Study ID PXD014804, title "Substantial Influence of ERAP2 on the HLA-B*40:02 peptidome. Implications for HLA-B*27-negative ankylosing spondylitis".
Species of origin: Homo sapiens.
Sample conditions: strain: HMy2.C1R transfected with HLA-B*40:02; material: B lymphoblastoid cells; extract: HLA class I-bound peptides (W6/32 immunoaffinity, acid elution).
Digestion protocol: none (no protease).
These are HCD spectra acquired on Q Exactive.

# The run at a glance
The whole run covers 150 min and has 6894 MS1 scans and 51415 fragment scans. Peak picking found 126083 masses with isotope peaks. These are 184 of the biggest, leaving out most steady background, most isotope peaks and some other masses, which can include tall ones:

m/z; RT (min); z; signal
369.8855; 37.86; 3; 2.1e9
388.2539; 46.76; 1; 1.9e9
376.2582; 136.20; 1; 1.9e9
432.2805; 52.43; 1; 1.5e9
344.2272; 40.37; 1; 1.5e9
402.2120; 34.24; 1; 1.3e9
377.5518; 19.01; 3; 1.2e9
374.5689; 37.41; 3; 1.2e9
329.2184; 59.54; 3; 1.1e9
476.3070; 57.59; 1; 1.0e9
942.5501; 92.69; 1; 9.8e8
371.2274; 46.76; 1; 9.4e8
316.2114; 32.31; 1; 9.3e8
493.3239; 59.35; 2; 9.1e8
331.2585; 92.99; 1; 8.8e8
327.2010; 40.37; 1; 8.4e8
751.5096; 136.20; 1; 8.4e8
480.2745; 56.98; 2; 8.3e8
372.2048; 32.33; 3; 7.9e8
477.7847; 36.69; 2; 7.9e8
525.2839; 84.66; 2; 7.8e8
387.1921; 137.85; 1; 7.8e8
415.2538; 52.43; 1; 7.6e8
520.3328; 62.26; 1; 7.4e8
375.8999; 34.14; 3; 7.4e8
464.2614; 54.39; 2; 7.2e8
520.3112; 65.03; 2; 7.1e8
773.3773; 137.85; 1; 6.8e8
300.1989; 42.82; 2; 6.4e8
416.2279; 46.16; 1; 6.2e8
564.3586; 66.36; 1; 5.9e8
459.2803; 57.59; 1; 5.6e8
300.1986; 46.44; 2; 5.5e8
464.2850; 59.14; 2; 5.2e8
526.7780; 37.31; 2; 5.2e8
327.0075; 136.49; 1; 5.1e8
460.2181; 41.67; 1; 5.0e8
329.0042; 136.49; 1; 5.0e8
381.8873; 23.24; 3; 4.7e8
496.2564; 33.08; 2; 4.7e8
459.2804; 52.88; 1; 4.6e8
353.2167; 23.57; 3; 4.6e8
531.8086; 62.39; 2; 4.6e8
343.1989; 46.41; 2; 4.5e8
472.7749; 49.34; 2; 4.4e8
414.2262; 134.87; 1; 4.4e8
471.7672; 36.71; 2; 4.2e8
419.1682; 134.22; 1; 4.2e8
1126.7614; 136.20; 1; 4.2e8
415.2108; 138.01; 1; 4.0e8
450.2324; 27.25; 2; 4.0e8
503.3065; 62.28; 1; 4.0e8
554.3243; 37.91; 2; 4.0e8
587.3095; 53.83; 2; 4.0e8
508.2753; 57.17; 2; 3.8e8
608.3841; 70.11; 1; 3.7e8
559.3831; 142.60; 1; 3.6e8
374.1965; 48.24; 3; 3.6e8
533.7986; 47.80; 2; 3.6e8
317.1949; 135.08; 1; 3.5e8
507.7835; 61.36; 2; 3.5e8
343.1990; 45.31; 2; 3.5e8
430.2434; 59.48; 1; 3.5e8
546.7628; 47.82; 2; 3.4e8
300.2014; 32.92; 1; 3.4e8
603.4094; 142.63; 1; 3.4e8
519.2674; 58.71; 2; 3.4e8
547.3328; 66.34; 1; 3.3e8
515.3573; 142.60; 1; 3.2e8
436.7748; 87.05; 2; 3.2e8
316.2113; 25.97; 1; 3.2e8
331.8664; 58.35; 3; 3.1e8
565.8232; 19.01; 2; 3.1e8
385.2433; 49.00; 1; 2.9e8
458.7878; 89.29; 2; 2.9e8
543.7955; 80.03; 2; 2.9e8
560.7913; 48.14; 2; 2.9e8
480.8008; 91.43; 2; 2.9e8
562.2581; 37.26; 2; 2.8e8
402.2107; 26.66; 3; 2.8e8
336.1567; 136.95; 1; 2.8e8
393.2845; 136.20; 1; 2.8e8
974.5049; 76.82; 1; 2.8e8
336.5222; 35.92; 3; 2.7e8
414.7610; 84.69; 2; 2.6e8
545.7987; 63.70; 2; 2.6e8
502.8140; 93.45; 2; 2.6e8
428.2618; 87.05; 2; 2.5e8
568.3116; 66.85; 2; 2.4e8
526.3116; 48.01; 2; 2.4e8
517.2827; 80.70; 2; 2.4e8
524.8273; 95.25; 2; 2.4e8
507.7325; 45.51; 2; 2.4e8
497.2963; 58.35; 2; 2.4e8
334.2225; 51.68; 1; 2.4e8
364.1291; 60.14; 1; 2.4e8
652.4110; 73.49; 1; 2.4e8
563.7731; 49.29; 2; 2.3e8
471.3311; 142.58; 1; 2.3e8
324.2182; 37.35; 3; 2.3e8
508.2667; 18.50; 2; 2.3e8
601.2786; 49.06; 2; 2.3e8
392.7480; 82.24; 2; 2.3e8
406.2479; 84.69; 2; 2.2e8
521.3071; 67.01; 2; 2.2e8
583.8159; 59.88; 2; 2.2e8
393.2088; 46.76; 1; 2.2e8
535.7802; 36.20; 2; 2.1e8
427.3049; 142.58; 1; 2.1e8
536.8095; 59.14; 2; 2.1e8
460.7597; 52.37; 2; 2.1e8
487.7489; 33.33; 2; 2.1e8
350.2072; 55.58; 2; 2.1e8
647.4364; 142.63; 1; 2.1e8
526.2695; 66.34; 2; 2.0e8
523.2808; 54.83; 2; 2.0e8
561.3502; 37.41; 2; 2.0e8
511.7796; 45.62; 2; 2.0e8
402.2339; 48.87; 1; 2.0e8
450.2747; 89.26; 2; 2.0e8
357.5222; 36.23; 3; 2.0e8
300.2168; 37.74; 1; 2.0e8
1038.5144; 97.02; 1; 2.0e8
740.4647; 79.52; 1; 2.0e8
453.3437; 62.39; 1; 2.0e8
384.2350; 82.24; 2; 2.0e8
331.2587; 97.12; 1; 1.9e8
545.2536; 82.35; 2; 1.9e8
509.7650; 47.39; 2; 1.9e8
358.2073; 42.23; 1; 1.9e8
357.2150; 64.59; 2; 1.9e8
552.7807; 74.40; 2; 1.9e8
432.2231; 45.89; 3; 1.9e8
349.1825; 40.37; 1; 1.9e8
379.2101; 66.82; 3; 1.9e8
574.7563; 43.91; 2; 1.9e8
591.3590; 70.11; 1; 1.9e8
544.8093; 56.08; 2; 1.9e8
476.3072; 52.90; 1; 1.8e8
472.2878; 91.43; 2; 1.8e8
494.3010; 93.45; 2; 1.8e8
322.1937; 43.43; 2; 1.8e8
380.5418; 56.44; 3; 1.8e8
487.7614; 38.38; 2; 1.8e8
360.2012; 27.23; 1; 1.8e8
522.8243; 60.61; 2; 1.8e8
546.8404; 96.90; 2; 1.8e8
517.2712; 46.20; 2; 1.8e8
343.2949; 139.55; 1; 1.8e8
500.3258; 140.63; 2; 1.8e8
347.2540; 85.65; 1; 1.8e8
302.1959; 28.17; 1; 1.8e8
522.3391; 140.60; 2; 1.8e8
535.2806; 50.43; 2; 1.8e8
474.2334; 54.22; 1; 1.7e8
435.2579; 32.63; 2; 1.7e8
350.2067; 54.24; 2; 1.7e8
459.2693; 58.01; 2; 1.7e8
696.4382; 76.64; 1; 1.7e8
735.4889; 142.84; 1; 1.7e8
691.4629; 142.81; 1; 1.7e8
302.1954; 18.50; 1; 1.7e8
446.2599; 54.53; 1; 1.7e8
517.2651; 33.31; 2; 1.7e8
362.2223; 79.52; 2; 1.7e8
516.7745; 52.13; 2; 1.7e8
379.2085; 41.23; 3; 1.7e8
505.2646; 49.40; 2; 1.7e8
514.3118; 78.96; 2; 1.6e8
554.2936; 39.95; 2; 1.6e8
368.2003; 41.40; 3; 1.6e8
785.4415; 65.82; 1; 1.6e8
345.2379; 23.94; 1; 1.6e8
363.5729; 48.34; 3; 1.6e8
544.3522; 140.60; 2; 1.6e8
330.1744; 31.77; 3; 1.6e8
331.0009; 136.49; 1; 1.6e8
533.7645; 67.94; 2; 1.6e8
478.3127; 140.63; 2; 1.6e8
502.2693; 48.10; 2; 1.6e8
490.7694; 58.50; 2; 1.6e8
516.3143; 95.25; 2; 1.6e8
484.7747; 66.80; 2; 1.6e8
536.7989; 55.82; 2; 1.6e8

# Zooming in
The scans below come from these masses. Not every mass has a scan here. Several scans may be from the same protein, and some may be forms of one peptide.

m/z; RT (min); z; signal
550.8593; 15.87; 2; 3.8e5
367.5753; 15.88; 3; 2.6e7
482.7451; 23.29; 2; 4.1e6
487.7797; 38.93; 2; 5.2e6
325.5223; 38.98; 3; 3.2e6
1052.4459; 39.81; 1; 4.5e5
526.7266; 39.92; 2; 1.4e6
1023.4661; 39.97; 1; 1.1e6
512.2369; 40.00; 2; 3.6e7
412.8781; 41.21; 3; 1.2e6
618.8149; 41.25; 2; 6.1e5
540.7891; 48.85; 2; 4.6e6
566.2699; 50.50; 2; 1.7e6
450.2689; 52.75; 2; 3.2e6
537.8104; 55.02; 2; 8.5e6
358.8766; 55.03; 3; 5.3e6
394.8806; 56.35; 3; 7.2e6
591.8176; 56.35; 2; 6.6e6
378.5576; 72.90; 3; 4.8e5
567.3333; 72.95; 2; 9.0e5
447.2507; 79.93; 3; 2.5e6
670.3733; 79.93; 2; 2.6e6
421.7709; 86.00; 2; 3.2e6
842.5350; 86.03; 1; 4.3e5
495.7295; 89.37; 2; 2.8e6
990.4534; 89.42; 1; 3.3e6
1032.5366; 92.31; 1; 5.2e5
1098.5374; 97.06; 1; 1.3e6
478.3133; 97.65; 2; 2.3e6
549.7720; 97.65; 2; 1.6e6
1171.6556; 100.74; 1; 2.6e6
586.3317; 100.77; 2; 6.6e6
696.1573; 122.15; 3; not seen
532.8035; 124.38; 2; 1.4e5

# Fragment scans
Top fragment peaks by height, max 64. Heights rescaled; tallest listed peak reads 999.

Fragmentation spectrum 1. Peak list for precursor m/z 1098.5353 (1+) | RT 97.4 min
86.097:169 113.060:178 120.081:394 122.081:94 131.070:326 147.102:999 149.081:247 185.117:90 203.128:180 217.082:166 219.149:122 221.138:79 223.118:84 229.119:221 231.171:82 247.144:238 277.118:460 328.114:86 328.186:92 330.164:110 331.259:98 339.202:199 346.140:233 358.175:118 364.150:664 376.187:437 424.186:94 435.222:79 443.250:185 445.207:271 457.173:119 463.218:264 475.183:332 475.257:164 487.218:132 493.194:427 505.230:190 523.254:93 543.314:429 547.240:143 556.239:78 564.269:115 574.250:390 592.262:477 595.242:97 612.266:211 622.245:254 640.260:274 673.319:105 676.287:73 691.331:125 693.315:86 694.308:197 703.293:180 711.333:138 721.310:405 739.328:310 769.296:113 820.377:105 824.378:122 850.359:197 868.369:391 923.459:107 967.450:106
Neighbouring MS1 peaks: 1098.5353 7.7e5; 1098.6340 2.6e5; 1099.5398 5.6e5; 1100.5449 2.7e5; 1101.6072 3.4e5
Leading candidate: FESEFVEVL (prob. 99%)
Labelled peaks: 364.150 is b3, 277.118 is b2, 376.187 is internal EFV, 493.194 is b4, 721.310 is b6-H2O, 120.081 is F immonium, 868.369 is b7, 475.183 is b4-H2O, 739.328 is b6, 640.260 is b5, 463.218 is internal SEFV, 622.245 is b5-H2O, 612.266 is a5, 850.359 is b7-H2O, 505.230 is internal EFVE, 86.097 is L/I immonium, 475.257 is internal FVEV, 711.333 is a6, 358.175 is internal EFV-H2O, 967.450 is b8, 328.186 is internal VEV, 231.171 is y2

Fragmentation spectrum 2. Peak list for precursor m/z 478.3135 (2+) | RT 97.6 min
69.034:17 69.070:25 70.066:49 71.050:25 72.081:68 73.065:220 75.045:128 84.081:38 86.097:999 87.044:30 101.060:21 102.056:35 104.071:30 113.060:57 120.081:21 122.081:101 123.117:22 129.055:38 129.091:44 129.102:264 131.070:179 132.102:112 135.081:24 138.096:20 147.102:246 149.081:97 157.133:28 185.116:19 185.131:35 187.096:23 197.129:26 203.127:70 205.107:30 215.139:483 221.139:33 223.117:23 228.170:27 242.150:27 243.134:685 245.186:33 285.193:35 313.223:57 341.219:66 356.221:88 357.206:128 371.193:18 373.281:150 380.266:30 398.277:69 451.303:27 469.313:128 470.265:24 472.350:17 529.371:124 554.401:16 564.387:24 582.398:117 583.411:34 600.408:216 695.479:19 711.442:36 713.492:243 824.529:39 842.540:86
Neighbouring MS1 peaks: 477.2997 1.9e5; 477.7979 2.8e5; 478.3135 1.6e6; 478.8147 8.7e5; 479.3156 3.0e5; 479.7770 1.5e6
Leading candidate: IEIAGVKLL (prob. 99%)
Labelled peaks: 86.097 is L/I immonium, 243.134 is b2, 215.139 is a2, 713.492 is y7, 600.408 is y6, 373.281 is y3, 529.371 is y5, 132.102 is y1, 356.221 is b3, 842.540 is y8, 398.277 is internal GVKL, 72.081 is V immonium, 341.219 is internal IAGV, 824.529 is b8, 84.081 is K-NH3 immonium, 711.442 is b7, 102.056 is E immonium, 285.193 is internal GVK, 245.186 is y2, 242.150 is internal IAG, 228.170 is internal VK, 371.193 is internal EIAG, 472.350 is y4

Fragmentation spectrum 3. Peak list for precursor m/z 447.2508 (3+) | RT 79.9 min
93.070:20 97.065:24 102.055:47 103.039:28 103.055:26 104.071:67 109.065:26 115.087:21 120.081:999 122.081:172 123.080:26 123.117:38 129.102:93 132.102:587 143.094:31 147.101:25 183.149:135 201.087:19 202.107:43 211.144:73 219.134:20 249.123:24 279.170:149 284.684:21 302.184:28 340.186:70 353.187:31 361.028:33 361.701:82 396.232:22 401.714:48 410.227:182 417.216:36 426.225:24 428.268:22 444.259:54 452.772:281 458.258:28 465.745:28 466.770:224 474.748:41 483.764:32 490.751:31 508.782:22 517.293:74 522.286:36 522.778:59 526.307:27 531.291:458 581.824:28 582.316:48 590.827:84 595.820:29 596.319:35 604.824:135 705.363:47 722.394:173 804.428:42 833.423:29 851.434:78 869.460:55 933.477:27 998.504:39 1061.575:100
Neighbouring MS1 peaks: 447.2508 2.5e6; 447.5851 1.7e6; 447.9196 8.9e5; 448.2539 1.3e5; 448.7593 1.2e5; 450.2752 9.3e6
Leading candidate: KERPPNPIEFL (prob. 99%)
Labelled peaks: 120.081 is F immonium, 132.102 is y1, 531.291 is b9²⁺, 466.770 is b8²⁺, 410.227 is b7²⁺, 722.394 is b6, 279.170 is y2, 183.149 is internal PI-CO, 604.824 is b10²⁺, 1061.575 is b9, 361.701 is b6²⁺, 211.144 is internal PI, 340.186 is internal PIE, 522.778 is b9-NH3²⁺, 401.714 is b7-NH3²⁺, 102.055 is E immonium, 705.363 is b6-NH3, 522.286 is b9-H2O²⁺, 596.319 is b10-H2O²⁺ iso1, 353.187 is b6-NH3²⁺, 595.820 is b10-H2O²⁺, 458.258 is b8-NH3²⁺, 396.232 is b3-H2O

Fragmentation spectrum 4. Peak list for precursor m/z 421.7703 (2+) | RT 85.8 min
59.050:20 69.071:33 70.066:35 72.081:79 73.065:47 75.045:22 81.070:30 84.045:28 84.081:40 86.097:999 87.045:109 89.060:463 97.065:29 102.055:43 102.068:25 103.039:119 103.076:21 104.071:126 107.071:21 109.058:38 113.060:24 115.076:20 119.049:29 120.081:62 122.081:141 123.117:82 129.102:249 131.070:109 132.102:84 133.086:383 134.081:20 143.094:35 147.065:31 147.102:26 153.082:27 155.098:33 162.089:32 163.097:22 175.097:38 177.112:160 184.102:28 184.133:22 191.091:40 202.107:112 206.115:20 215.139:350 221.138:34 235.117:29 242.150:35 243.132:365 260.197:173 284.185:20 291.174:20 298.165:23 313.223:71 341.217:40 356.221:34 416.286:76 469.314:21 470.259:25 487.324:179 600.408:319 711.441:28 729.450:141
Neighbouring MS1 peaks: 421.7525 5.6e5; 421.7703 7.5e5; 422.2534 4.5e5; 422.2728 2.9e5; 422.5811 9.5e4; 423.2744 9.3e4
Relative to scan 2, this peptide measures about 113.09 Da lighter. The peaks in common include scan 2's b2, b3, b7 and y1. Shifted by that mass: that scan's y3 to 260.197 (y2 here), y5 to 416.286 (y4 here), y6 to 487.324 (y5 here), y7 to 600.408 (y6 here), y8 to 729.450 (y7 here).
Leading candidate: IEIAGVKL (prob. 98%)
Labelled peaks: 86.097 is L/I immonium, 243.132 is b2, 215.139 is a2, 600.408 is y6, 487.324 is y5, 260.197 is y2, 729.450 is y7, 132.102 is y1, 72.081 is V immonium, 416.286 is y4, 102.055 is E immonium, 84.081 is K-NH3 immonium, 341.217 is internal IAGV, 242.150 is internal IAG, 356.221 is b3, 711.441 is b7, 84.045 is E-H2O immonium

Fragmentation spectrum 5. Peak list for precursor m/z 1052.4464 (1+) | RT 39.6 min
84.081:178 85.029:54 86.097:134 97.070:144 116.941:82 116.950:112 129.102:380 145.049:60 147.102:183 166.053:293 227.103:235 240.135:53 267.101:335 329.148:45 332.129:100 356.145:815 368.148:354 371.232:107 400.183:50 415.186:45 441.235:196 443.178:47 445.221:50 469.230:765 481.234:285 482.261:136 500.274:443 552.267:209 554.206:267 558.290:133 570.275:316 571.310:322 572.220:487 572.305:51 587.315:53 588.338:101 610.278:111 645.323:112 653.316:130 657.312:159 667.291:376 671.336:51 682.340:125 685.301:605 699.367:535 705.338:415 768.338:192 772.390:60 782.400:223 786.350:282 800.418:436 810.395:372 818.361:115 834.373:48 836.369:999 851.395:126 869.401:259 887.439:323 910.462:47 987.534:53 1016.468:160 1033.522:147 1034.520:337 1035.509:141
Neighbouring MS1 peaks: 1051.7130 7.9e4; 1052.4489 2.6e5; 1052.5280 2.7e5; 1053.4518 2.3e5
Leading candidate: SEPEEITTM[+15.9949] (prob. 99%)
Labelled peaks: 836.369 is y7, 356.145 is internal EPE, 469.230 is internal PEEI, 685.301 is b6, 572.220 is b5, 667.291 is b6-H2O, 368.148 is y3, 267.101 is y2, 570.275 is internal PEEIT, 166.053 is y1, 481.234 is y4, 786.350 is b7, 554.206 is b5-H2O, 869.401 is b8-H2O, 768.338 is b7-H2O, 657.312 is a6, 86.097 is L/I immonium, 818.361 is y7-H2O, 610.278 is y5, 443.178 is b4, 415.186 is a4

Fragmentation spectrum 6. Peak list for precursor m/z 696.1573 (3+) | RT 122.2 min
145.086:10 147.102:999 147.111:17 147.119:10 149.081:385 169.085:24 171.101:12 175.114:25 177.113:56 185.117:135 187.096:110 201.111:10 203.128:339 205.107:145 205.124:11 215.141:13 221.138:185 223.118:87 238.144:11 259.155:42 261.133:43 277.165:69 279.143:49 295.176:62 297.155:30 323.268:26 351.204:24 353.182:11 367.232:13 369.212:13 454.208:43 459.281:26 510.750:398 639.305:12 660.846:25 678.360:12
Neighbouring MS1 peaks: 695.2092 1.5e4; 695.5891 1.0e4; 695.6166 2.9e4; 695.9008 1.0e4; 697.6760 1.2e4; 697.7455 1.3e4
Leading candidate: unassigned

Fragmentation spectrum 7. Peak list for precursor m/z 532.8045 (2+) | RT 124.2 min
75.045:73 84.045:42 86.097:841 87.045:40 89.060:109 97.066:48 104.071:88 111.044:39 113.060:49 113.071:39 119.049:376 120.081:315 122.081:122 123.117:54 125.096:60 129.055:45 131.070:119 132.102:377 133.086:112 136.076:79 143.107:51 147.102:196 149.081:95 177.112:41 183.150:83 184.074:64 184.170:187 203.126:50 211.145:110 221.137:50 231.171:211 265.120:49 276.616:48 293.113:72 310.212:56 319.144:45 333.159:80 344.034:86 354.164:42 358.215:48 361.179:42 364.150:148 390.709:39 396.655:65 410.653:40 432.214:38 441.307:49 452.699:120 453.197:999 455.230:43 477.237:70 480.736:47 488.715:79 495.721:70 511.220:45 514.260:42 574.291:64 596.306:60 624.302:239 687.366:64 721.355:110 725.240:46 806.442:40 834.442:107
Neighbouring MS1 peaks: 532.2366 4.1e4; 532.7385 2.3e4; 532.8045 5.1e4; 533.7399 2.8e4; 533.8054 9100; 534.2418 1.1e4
Leading candidate: YEALFPLVL (prob. 99%)
Labelled peaks: 86.097 is L/I immonium, 132.102 is y1, 120.081 is F immonium, 624.302 is b5, 231.171 is y2, 364.150 is b3, 721.355 is b6, 834.442 is b7, 136.076 is Y immonium, 293.113 is b2, 477.237 is b4, 596.306 is a5, 310.212 is internal PLV, 265.120 is a2, 441.307 is y4, 358.215 is internal LFP, 84.045 is E-H2O immonium, 806.442 is a7

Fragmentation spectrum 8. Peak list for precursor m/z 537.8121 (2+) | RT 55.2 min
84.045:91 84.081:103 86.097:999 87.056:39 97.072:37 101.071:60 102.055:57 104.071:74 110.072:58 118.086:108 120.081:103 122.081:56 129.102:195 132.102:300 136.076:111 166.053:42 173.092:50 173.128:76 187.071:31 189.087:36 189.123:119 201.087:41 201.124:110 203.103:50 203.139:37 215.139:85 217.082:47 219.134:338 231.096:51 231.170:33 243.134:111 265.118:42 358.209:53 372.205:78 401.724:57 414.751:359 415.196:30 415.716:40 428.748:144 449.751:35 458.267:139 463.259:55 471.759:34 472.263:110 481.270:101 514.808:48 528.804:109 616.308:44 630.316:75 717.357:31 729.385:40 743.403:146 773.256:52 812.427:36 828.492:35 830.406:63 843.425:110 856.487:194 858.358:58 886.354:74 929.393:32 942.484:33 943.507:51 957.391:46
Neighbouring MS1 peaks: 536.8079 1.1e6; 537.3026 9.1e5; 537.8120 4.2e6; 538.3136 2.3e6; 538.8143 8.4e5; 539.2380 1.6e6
Leading candidate: SERKEILSL (prob. 99%)
Labelled peaks: 86.097 is L/I immonium, 219.134 is y2, 132.102 is y1, 856.487 is b7, 743.403 is b6, 428.748 is b7²⁺, 243.134 is internal EI, 472.263 is b8²⁺, 201.124 is y2-H2O, 528.804 is prec-H2O²⁺, 84.081 is K-NH3 immonium, 84.045 is E-H2O immonium, 215.139 is internal EI-CO, 372.205 is b6²⁺, 630.316 is b5, 102.055 is E immonium, 463.259 is b8-H2O²⁺, 217.082 is b2, 189.087 is a2, 828.492 is a7

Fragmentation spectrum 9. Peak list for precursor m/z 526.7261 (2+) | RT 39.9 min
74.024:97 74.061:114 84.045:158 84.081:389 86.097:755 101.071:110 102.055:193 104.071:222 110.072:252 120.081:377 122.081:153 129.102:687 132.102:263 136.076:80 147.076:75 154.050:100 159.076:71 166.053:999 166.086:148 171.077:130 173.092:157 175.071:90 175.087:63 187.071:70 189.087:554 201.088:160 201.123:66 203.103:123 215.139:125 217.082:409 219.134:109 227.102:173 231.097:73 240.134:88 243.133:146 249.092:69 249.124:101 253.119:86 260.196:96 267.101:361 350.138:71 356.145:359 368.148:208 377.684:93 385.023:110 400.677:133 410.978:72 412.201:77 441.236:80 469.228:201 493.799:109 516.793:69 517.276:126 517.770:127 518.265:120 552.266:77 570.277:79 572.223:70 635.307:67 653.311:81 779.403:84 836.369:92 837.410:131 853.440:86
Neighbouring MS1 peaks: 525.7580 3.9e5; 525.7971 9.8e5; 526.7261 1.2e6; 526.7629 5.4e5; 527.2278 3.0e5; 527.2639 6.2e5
The same neutral mass as scan 5, at another charge and at about the same time. Recurring here: scan 5's b5, y1, y2, y3 and y7.
Leading candidate: SEPEEITTM[+15.9949] (prob. 99%)
Labelled peaks: 166.053 is y1, 86.097 is L/I immonium, 189.087 is a2, 217.082 is b2, 267.101 is y2, 356.145 is internal EPE, 368.148 is y3, 469.228 is internal PEEI, 102.055 is E immonium, 84.045 is E-H2O immonium, 203.103 is y2-CH4SO, 74.061 is T immonium, 836.369 is y7, 570.277 is internal PEEIT, 350.138 is y3-H2O, 572.223 is b5, 249.092 is y2-H2O

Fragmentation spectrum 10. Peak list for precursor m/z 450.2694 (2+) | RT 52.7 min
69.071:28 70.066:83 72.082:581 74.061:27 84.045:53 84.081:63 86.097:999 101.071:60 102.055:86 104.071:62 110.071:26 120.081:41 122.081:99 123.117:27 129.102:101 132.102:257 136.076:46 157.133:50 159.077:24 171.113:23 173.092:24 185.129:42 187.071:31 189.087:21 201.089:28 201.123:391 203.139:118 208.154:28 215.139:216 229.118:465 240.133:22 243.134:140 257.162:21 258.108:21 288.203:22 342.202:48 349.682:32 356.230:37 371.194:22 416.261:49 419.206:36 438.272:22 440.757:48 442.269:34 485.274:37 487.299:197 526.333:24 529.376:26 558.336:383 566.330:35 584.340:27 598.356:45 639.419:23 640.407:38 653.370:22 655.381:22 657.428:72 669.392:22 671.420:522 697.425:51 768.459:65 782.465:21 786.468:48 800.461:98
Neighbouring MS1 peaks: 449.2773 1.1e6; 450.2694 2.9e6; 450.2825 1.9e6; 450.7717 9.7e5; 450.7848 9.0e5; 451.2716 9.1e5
Leading candidate: VELAAQRL (prob. 99%)
Labelled peaks: 86.097 is L/I immonium, 72.082 is V immonium, 671.420 is y6, 229.118 is b2, 201.123 is a2, 558.336 is y5, 132.102 is y1, 215.139 is internal EL-CO, 487.299 is y4, 243.134 is internal EL, 800.461 is y7, 102.055 is E immonium, 101.071 is Q immonium, 84.045 is E-H2O immonium, 157.133 is internal LA-CO, 416.261 is y3, 342.202 is b3, 185.129 is internal LA, 288.203 is y2

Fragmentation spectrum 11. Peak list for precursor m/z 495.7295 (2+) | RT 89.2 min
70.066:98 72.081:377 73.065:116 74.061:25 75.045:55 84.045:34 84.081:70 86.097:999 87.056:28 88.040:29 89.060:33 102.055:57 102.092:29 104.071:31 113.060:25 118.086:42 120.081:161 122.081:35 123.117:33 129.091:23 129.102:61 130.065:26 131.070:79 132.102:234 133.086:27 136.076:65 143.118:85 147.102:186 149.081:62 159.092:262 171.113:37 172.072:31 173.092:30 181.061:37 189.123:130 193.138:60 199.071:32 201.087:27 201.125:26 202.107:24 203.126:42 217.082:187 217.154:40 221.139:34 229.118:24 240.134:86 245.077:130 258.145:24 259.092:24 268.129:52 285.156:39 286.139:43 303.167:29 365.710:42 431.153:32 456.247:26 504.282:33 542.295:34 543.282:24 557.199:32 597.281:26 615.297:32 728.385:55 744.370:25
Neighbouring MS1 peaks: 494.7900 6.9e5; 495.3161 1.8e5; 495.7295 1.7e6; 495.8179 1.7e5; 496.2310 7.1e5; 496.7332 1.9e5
Leading candidate: DEWSGLNGL (prob. 99%)
Labelled peaks: 86.097 is L/I immonium, 159.092 is W immonium, 132.102 is y1, 217.082 is a2, 189.123 is y2, 245.077 is b2, 240.134 is internal SGL-H2O, 102.055 is E immonium, 286.139 is y3-NH3, 285.156 is y3-H2O, 171.113 is y2-H2O, 542.295 is y6-H2O, 84.045 is E-H2O immonium, 557.199 is b5-H2O, 431.153 is b3, 172.072 is internal NG, 88.040 is a1, 303.167 is y3, 87.056 is N immonium, 456.247 is y5-NH3, 258.145 is internal SGL, 543.282 is y6-NH3

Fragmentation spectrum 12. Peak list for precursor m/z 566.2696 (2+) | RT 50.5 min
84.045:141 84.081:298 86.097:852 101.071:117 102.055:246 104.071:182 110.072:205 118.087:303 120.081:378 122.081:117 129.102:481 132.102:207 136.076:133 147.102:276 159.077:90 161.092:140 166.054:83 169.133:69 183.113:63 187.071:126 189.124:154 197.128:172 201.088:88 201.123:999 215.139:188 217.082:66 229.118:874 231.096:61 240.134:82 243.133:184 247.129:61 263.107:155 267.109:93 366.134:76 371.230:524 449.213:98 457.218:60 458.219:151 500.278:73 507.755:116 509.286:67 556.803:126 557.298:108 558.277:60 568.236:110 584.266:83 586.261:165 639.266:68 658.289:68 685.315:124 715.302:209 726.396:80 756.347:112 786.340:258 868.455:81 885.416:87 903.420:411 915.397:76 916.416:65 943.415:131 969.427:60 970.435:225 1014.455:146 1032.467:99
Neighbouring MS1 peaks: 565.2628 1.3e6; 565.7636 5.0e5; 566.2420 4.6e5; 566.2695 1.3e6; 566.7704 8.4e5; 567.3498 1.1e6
Leading candidate: VEFATHEEAV (prob. 99%)
Labelled peaks: 201.123 is a2, 229.118 is b2, 903.420 is y8, 120.081 is F immonium, 118.087 is y1, 102.055 is E immonium, 110.072 is H immonium, 189.124 is y2, 1014.455 is b9, 84.045 is E-H2O immonium, 943.415 is b8, 685.315 is y6, 756.347 is y7, 1032.467 is y9, 885.416 is y8-H2O, 584.266 is y5, 457.218 is internal FATH

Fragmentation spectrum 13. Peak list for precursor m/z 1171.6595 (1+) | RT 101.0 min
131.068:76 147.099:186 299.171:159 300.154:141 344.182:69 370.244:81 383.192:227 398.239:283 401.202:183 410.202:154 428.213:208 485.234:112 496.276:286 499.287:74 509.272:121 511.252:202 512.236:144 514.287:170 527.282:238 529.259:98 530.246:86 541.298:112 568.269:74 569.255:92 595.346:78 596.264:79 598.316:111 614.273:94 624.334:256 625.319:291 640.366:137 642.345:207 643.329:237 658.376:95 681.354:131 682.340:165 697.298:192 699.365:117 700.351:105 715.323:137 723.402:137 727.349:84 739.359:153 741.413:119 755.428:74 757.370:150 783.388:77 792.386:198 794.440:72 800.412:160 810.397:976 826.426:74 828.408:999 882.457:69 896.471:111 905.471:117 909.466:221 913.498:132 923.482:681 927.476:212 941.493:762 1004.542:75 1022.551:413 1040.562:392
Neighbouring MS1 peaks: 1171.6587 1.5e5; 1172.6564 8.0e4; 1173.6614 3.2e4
Leading candidate: GELTLEGGALVL (prob. 99%)
Labelled peaks: 828.408 is b9, 810.397 is b9-H2O, 941.493 is b10, 923.482 is b10-H2O, 1022.551 is b11-H2O, 1040.562 is b11, 625.319 is b6-H2O, 643.329 is b6, 401.202 is b4, 514.287 is b5, 682.340 is b7-H2O, 800.412 is a9, 299.171 is internal GGAL, 739.359 is b8-H2O, 757.370 is b8, 300.154 is b3, 640.366 is y7-H2O, 913.498 is a10, 700.351 is b7, 658.376 is y7, 344.182 is internal ELT

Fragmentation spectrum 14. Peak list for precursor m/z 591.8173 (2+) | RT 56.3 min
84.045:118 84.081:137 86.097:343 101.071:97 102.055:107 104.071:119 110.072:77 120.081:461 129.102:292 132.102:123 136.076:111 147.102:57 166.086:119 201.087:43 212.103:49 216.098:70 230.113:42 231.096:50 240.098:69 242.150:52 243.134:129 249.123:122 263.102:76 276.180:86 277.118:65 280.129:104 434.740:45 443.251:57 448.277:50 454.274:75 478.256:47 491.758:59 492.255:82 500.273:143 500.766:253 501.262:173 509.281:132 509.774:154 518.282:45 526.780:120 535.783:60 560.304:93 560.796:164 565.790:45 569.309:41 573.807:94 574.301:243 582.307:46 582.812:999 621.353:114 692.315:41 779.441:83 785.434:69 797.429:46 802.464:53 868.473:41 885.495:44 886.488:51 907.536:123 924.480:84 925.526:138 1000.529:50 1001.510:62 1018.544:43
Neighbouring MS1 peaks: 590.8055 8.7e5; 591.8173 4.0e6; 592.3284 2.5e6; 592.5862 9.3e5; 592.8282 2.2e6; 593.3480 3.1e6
Leading candidate: QEKRIFTNF (prob. 99%)
Labelled peaks: 582.812 is prec-H2O²⁺, 120.081 is F immonium, 86.097 is L/I immonium, 500.766 is b8-NH3²⁺, 500.273 is b8-H2O²⁺, 925.526 is y7, 84.081 is K-NH3 immonium, 509.281 is b8²⁺, 249.123 is internal FT, 166.086 is y1, 84.045 is E-H2O immonium, 102.055 is E immonium, 280.129 is y2, 101.071 is a1, 263.102 is y2-NH3, 216.098 is internal TN, 240.098 is b2-H2O, 785.434 is b6-NH3, 443.251 is b7-H2O²⁺, 802.464 is b6, 886.488 is b7-NH3, 1000.529 is b8-NH3, 797.429 is y6, 885.495 is b7-H2O, 230.113 is a2

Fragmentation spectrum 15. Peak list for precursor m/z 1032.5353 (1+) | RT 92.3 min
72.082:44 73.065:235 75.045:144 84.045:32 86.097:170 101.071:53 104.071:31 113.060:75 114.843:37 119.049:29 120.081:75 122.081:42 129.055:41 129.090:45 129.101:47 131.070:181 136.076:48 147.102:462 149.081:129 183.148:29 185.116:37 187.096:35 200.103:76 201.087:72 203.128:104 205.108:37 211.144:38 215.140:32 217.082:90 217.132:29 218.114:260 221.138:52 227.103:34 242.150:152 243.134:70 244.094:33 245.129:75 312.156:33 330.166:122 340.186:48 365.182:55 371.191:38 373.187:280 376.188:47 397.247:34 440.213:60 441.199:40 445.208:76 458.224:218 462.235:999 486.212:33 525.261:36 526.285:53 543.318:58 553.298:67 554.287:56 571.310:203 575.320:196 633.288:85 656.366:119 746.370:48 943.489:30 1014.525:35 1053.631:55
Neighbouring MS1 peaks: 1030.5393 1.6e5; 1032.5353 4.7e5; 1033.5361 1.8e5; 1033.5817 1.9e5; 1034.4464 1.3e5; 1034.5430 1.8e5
Leading candidate: SELQLPFQA (prob. 99%)
Labelled peaks: 462.235 is y4, 373.187 is internal PFQ, 218.114 is y2, 458.224 is b4, 571.310 is b5, 575.320 is y5, 86.097 is L/I immonium, 242.150 is internal LQ, 330.166 is b3, 217.082 is b2, 445.208 is y4-NH3, 200.103 is y2-H2O, 245.129 is internal PF, 120.081 is F immonium, 243.134 is internal EL, 553.298 is b5-H2O, 440.213 is b4-H2O, 554.287 is b5-NH3, 365.182 is y3, 101.071 is Q immonium, 441.199 is b4-NH3, 371.191 is internal ELQ, 211.144 is internal LP, 1014.525 is prec-H2O, 84.045 is E-H2O immonium, 215.140 is internal EL-CO, 943.489 is b8, 183.148 is internal LP-CO, 217.132 is internal PF-CO

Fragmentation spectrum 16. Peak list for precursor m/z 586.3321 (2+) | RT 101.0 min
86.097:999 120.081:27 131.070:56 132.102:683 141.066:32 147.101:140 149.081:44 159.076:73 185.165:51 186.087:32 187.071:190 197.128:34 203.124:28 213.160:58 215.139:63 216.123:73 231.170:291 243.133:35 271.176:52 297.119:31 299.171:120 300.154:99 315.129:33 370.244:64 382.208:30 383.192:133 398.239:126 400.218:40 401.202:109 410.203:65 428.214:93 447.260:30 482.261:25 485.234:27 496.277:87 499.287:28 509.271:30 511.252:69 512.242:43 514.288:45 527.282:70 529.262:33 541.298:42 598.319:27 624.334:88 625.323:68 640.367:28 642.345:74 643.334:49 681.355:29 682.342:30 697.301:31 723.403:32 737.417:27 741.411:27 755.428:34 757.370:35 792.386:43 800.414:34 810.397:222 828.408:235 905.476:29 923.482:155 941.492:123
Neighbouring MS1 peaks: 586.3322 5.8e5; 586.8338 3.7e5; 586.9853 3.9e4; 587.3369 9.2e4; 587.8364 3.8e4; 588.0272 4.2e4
Same neutral mass as scan 13, in a different charge state and at about the same time. Shared peaks include that scan's b3, b4, b5, b6, b8, b9 and b10.
Leading candidate: GELTLEGGALVL (prob. 99%)
Labelled peaks: 86.097 is L/I immonium, 132.102 is y1, 231.170 is y2, 828.408 is b9, 810.397 is b9-H2O, 187.071 is b2, 923.482 is b10-H2O, 383.192 is b4-H2O, 941.492 is b10, 299.171 is internal GGAL, 401.202 is b4, 300.154 is b3, 496.277 is b5-H2O, 159.076 is a2, 625.323 is b6-H2O, 215.139 is internal LT, 213.160 is y2-H2O, 643.334 is b6, 514.288 is b5, 757.370 is b8, 243.133 is internal EL, 800.414 is a9, 197.128 is internal LT-H2O, 315.129 is internal EGGA, 186.087 is internal GGA, 682.342 is b7-H2O, 640.367 is y7-H2O

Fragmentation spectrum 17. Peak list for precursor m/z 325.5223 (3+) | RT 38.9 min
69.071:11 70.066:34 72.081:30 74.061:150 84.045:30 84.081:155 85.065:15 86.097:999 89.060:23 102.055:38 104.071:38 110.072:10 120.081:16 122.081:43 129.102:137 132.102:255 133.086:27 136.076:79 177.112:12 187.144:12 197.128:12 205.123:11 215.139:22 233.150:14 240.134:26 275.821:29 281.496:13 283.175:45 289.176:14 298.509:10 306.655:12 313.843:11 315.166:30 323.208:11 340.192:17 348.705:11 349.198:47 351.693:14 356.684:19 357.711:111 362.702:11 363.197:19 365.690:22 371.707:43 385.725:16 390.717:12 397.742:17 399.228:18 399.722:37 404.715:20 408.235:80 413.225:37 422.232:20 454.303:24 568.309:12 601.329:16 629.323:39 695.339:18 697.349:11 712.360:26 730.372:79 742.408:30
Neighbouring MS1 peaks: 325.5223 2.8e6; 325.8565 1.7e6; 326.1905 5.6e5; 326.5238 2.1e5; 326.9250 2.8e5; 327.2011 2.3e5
Leading candidate: KEKGGELTL (prob. 90%)
Labelled peaks: 86.097 is L/I immonium, 132.102 is y1, 84.081 is K-NH3 immonium, 74.061 is T immonium, 371.707 is b7²⁺, 629.323 is b6, 102.055 is E immonium, 413.225 is b8-H2O²⁺, 315.166 is b6²⁺, 84.045 is E-H2O immonium, 742.408 is b7, 240.134 is b2-H2O, 215.139 is y2-H2O, 422.232 is b8²⁺, 363.197 is b7-NH3²⁺, 601.329 is a6, 233.150 is y2, 306.655 is b6-NH3²⁺, 362.702 is b7-H2O²⁺

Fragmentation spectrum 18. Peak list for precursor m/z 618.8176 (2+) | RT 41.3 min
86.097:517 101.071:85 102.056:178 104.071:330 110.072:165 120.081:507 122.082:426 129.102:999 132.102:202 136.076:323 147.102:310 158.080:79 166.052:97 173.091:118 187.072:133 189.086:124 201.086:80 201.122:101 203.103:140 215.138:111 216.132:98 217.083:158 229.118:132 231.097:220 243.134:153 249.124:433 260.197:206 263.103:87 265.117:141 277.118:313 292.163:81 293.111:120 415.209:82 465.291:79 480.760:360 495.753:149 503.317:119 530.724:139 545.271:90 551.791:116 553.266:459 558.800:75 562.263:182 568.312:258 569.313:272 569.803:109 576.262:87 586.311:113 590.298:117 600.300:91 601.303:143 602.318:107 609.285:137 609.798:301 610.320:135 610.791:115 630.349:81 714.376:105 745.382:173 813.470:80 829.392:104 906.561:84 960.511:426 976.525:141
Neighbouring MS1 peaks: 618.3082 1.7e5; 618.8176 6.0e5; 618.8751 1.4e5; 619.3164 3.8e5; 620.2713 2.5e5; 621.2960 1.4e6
Leading candidate: FESKDRQVDL (prob. 99%)
Labelled peaks: 86.097 is L/I immonium, 120.081 is F immonium, 553.266 is b9²⁺, 249.124 is a2, 960.511 is y8, 480.760 is y8²⁺, 277.118 is b2, 132.102 is y1, 102.056 is E immonium, 745.382 is y6, 495.753 is b8²⁺, 229.118 is y2-H2O, 545.271 is y9²⁺, 101.071 is Q immonium, 630.349 is y5

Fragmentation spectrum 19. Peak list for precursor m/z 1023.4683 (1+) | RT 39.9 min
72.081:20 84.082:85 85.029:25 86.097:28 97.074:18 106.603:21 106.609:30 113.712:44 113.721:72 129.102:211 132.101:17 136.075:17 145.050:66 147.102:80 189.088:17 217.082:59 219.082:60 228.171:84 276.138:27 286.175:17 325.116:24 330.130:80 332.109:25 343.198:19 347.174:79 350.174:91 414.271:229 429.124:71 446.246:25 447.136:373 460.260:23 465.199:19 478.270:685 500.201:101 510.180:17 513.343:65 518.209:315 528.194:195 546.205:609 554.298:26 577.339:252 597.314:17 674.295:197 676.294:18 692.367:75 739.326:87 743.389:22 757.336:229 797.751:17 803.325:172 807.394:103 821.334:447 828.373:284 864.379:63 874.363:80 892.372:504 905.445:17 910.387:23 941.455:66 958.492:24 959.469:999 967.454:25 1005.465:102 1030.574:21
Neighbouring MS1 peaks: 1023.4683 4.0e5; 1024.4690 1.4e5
Leading candidate: SEDDVKM[+15.9949]AL (prob. 99%)
Labelled peaks: 959.469 is prec-CH4SO, 478.270 is y4, 546.205 is b5, 892.372 is b8, 821.334 is b7, 447.136 is b4, 518.209 is a5, 828.373 is b8-CH4SO, 577.339 is y5, 414.271 is y4-CH4SO, 757.336 is b7-CH4SO, 674.295 is b6, 528.194 is b5-H2O, 803.325 is b7-H2O, 807.394 is y7, 1005.465 is prec-H2O, 350.174 is y3, 84.082 is K-NH3 immonium, 228.171 is internal VK, 330.130 is internal DDV, 874.363 is b8-H2O, 347.174 is internal KM[+15.9949]A, 692.367 is y6, 429.124 is b4-H2O, 513.343 is y5-CH4SO, 864.379 is a8, 219.082 is internal M[+15.9949]A, 217.082 is b2, 86.097 is L/I immonium, 276.138 is internal KM[+15.9949], 332.109 is b3, 446.246 is internal VKM[+15.9949]A, 460.260 is y4-H2O, 743.389 is y7-CH4SO, 72.081 is V immonium, 343.198 is internal DVK, 286.175 is y3-CH4SO, 189.088 is a2, 132.101 is y1

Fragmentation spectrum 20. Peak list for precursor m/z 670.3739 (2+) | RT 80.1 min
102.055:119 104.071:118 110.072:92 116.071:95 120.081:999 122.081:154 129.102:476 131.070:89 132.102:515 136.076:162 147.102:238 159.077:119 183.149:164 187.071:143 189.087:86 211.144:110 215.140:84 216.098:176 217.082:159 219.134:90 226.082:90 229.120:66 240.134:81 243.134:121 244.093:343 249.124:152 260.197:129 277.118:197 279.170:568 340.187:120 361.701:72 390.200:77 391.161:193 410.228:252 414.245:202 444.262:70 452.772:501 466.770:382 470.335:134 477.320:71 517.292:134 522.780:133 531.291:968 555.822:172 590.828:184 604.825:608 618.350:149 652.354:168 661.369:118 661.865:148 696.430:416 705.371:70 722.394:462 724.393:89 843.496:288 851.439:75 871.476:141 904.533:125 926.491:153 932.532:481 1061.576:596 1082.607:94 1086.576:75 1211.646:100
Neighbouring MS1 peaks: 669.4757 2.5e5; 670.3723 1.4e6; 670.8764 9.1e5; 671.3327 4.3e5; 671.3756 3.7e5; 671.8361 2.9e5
The same neutral mass as scan 3, at another charge and at about the same time. Shared peaks include scan 3's b6²⁺, b7²⁺, b8²⁺, b9, b9²⁺, b10²⁺, y1 and y2.
Leading candidate: KERPPNPIEFL (prob. 99%)
Labelled peaks: 120.081 is F immonium, 531.291 is b9²⁺, 604.825 is b10²⁺, 1061.576 is b9, 279.170 is y2, 132.102 is y1, 932.532 is b8, 722.394 is b6, 466.770 is b8²⁺, 410.228 is b7²⁺, 414.245 is b3, 277.118 is internal EF, 183.149 is internal PI-CO, 926.491 is y8, 249.124 is internal EF-CO, 618.350 is y5, 661.865 is prec-NH3²⁺, 522.780 is b9-NH3²⁺, 904.533 is a8, 243.134 is internal IE, 340.187 is internal PIE, 102.055 is E immonium, 661.369 is prec-H2O²⁺, 211.144 is internal PI, 1211.646 is y10, 1082.607 is y9, 215.140 is internal IE-CO, 240.134 is b2-H2O, 390.200 is y3-H2O, 361.701 is b6²⁺, 705.371 is b6-NH3

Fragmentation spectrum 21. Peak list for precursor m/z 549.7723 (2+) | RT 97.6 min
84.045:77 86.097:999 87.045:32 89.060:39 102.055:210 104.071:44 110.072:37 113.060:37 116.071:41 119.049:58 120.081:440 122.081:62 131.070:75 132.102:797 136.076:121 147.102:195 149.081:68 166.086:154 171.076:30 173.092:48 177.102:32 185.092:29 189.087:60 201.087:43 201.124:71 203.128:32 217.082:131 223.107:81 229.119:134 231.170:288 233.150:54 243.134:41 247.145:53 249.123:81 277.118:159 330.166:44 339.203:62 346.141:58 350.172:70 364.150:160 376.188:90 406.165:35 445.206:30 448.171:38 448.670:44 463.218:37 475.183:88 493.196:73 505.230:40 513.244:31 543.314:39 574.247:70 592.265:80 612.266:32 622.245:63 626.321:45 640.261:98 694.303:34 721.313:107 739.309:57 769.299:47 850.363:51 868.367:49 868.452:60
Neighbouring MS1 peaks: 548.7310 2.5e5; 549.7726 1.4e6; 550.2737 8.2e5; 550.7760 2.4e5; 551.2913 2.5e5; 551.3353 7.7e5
The same neutral mass as scan 1, at another charge and at about the same time. The peaks in common include scan 1's b2, b3, b4, b5, b7 and y2.
Leading candidate: FESEFVEVL (prob. 99%)
Labelled peaks: 86.097 is L/I immonium, 132.102 is y1, 120.081 is F immonium, 231.170 is y2, 102.055 is E immonium, 364.150 is b3, 277.118 is b2, 229.119 is internal VE, 217.082 is internal ES, 721.313 is b6-H2O, 640.261 is b5, 376.188 is internal EFV, 475.183 is b4-H2O, 249.123 is a2, 84.045 is E-H2O immonium, 493.196 is b4, 201.124 is internal VE-CO, 622.245 is b5-H2O, 189.087 is internal ES-CO, 346.141 is b3-H2O, 247.145 is internal FV, 850.363 is b7-H2O, 868.367 is b7, 505.230 is internal EFVE, 463.218 is internal SEFV, 612.266 is a5

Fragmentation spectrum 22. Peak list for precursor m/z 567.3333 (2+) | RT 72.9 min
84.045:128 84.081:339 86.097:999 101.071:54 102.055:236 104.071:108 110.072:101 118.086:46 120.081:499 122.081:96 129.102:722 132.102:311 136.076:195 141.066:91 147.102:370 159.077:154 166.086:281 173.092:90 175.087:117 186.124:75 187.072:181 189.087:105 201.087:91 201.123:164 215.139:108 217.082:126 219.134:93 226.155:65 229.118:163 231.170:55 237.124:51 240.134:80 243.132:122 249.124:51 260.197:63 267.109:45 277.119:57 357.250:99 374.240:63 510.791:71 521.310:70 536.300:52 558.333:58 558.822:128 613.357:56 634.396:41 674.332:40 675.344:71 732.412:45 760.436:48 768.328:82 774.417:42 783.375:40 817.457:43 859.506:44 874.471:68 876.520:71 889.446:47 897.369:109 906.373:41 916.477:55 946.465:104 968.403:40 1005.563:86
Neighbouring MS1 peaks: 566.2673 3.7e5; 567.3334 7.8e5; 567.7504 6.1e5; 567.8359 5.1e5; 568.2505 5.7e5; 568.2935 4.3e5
Leading candidate: KEELLFGGKL (prob. 99%)
Labelled peaks: 86.097 is L/I immonium, 120.081 is F immonium, 84.081 is K-NH3 immonium, 132.102 is y1, 102.055 is E immonium, 84.045 is E-H2O immonium, 558.822 is prec-NH3²⁺, 1005.563 is y9, 240.134 is b2-H2O, 876.520 is y8, 521.310 is y5, 874.471 is b8, 260.197 is y2, 374.240 is y4, 558.333 is prec-H2O²⁺, 613.357 is b5, 817.457 is b7, 634.396 is y6

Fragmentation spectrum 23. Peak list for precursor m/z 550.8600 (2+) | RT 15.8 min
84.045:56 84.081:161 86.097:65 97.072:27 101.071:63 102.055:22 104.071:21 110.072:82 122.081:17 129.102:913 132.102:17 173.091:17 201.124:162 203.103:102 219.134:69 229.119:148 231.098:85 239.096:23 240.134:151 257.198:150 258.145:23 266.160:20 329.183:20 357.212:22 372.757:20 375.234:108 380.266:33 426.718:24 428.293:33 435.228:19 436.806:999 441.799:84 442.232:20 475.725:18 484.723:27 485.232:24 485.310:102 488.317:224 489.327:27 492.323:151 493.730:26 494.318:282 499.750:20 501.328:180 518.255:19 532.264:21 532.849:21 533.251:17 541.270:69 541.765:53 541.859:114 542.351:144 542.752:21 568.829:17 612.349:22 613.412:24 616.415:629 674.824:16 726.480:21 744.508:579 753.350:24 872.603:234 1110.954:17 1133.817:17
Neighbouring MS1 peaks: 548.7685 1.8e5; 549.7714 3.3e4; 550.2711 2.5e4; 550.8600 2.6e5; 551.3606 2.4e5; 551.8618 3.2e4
Leading candidate: VEKKKIRSL (prob. 99%)
Labelled peaks: 436.806 is y7²⁺, 616.415 is y5, 744.508 is y6, 872.603 is y7, 488.317 is y4, 501.328 is y8²⁺, 201.124 is a2, 84.081 is K-NH3 immonium, 492.323 is y8-H2O²⁺, 240.134 is internal EK-H2O, 257.198 is internal KK, 229.119 is b2, 542.351 is prec-NH3²⁺, 541.859 is prec-H2O²⁺, 375.234 is y3, 485.310 is b4, 441.799 is b7²⁺, 219.134 is y2, 86.097 is L/I immonium, 84.045 is E-H2O immonium, 428.293 is y7-NH3²⁺, 258.145 is internal EK, 102.055 is E immonium, 357.212 is b3, 726.480 is b6, 372.757 is y6²⁺, 132.102 is y1

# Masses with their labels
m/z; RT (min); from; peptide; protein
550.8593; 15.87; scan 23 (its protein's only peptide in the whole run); VEKKKIRSL; MRPL33 (rests on one peptide)
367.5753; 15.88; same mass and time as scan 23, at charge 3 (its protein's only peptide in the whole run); VEKKKIRSL; MRPL33 (rests on one peptide)
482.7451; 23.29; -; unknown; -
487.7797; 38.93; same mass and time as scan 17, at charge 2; KEKGGELTL; DTX3L
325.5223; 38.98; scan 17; KEKGGELTL; DTX3L
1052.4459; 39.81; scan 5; SEPEEITTM[+15.9949]; CPSF3
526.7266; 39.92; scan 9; SEPEEITTM[+15.9949]; CPSF3
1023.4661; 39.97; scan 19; SEDDVKM[+15.9949]AL; HNRNPF
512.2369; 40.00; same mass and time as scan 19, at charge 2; SEDDVKM[+15.9949]AL; HNRNPF
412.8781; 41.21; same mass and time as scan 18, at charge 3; FESKDRQVDL; DTX3L
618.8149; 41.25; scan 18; FESKDRQVDL; DTX3L
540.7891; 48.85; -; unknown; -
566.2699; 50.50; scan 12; VEFATHEEAV; HNRNPF
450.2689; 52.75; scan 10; VELAAQRL; CPSF3
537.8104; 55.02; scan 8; SERKEILSL; CCNG2
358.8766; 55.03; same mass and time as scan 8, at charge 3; SERKEILSL; CCNG2
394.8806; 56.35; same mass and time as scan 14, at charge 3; QEKRIFTNF; PITPNB
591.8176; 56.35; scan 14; QEKRIFTNF; PITPNB
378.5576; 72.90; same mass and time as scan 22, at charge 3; KEELLFGGKL; HK2
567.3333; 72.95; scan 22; KEELLFGGKL; HK2
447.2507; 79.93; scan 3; KERPPNPIEFL; DPY30
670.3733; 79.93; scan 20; KERPPNPIEFL; DPY30
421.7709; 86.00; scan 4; IEIAGVKL; CPSF3
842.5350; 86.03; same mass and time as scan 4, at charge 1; IEIAGVKL; CPSF3
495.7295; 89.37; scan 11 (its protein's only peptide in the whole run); DEWSGLNGL; MTDH (rests on one peptide)
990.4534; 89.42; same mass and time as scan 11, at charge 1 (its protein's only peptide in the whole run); DEWSGLNGL; MTDH (rests on one peptide)
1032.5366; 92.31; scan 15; SELQLPFQA; PRPF8
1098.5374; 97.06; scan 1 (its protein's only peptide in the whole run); FESEFVEVL; POLR3F (rests on one peptide)
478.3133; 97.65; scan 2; IEIAGVKLL; CPSF3
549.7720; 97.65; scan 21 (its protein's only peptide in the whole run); FESEFVEVL; POLR3F (rests on one peptide)
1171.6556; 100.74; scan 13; GELTLEGGALVL; MCM7
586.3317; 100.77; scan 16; GELTLEGGALVL; MCM7
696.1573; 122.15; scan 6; unknown; -
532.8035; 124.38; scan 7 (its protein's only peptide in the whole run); YEALFPLVL; PIGN (rests on one peptide)

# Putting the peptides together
- Scans 2, 4, 5, 9 and 10: 4 peptides of Cleavage and polyadenylation specificity factor subunit 3 (CPSF3, Q9UKF6). These scans cover residues 167-175, 369-377 and 669-676 of its 684 residues.
- Scans 12 and 19: 2 peptides of Heterogeneous nuclear ribonucleoprotein F (HNRNPF, P52597). These scans cover residues 63-71 and 333-342 of its 415 residues.
- Scans 17 and 18: 2 peptides of E3 ubiquitin-protein ligase DTX3L (DTX3L, Q8TDB6). These scans cover residues 335-343 and 420-429 of its 740 residues.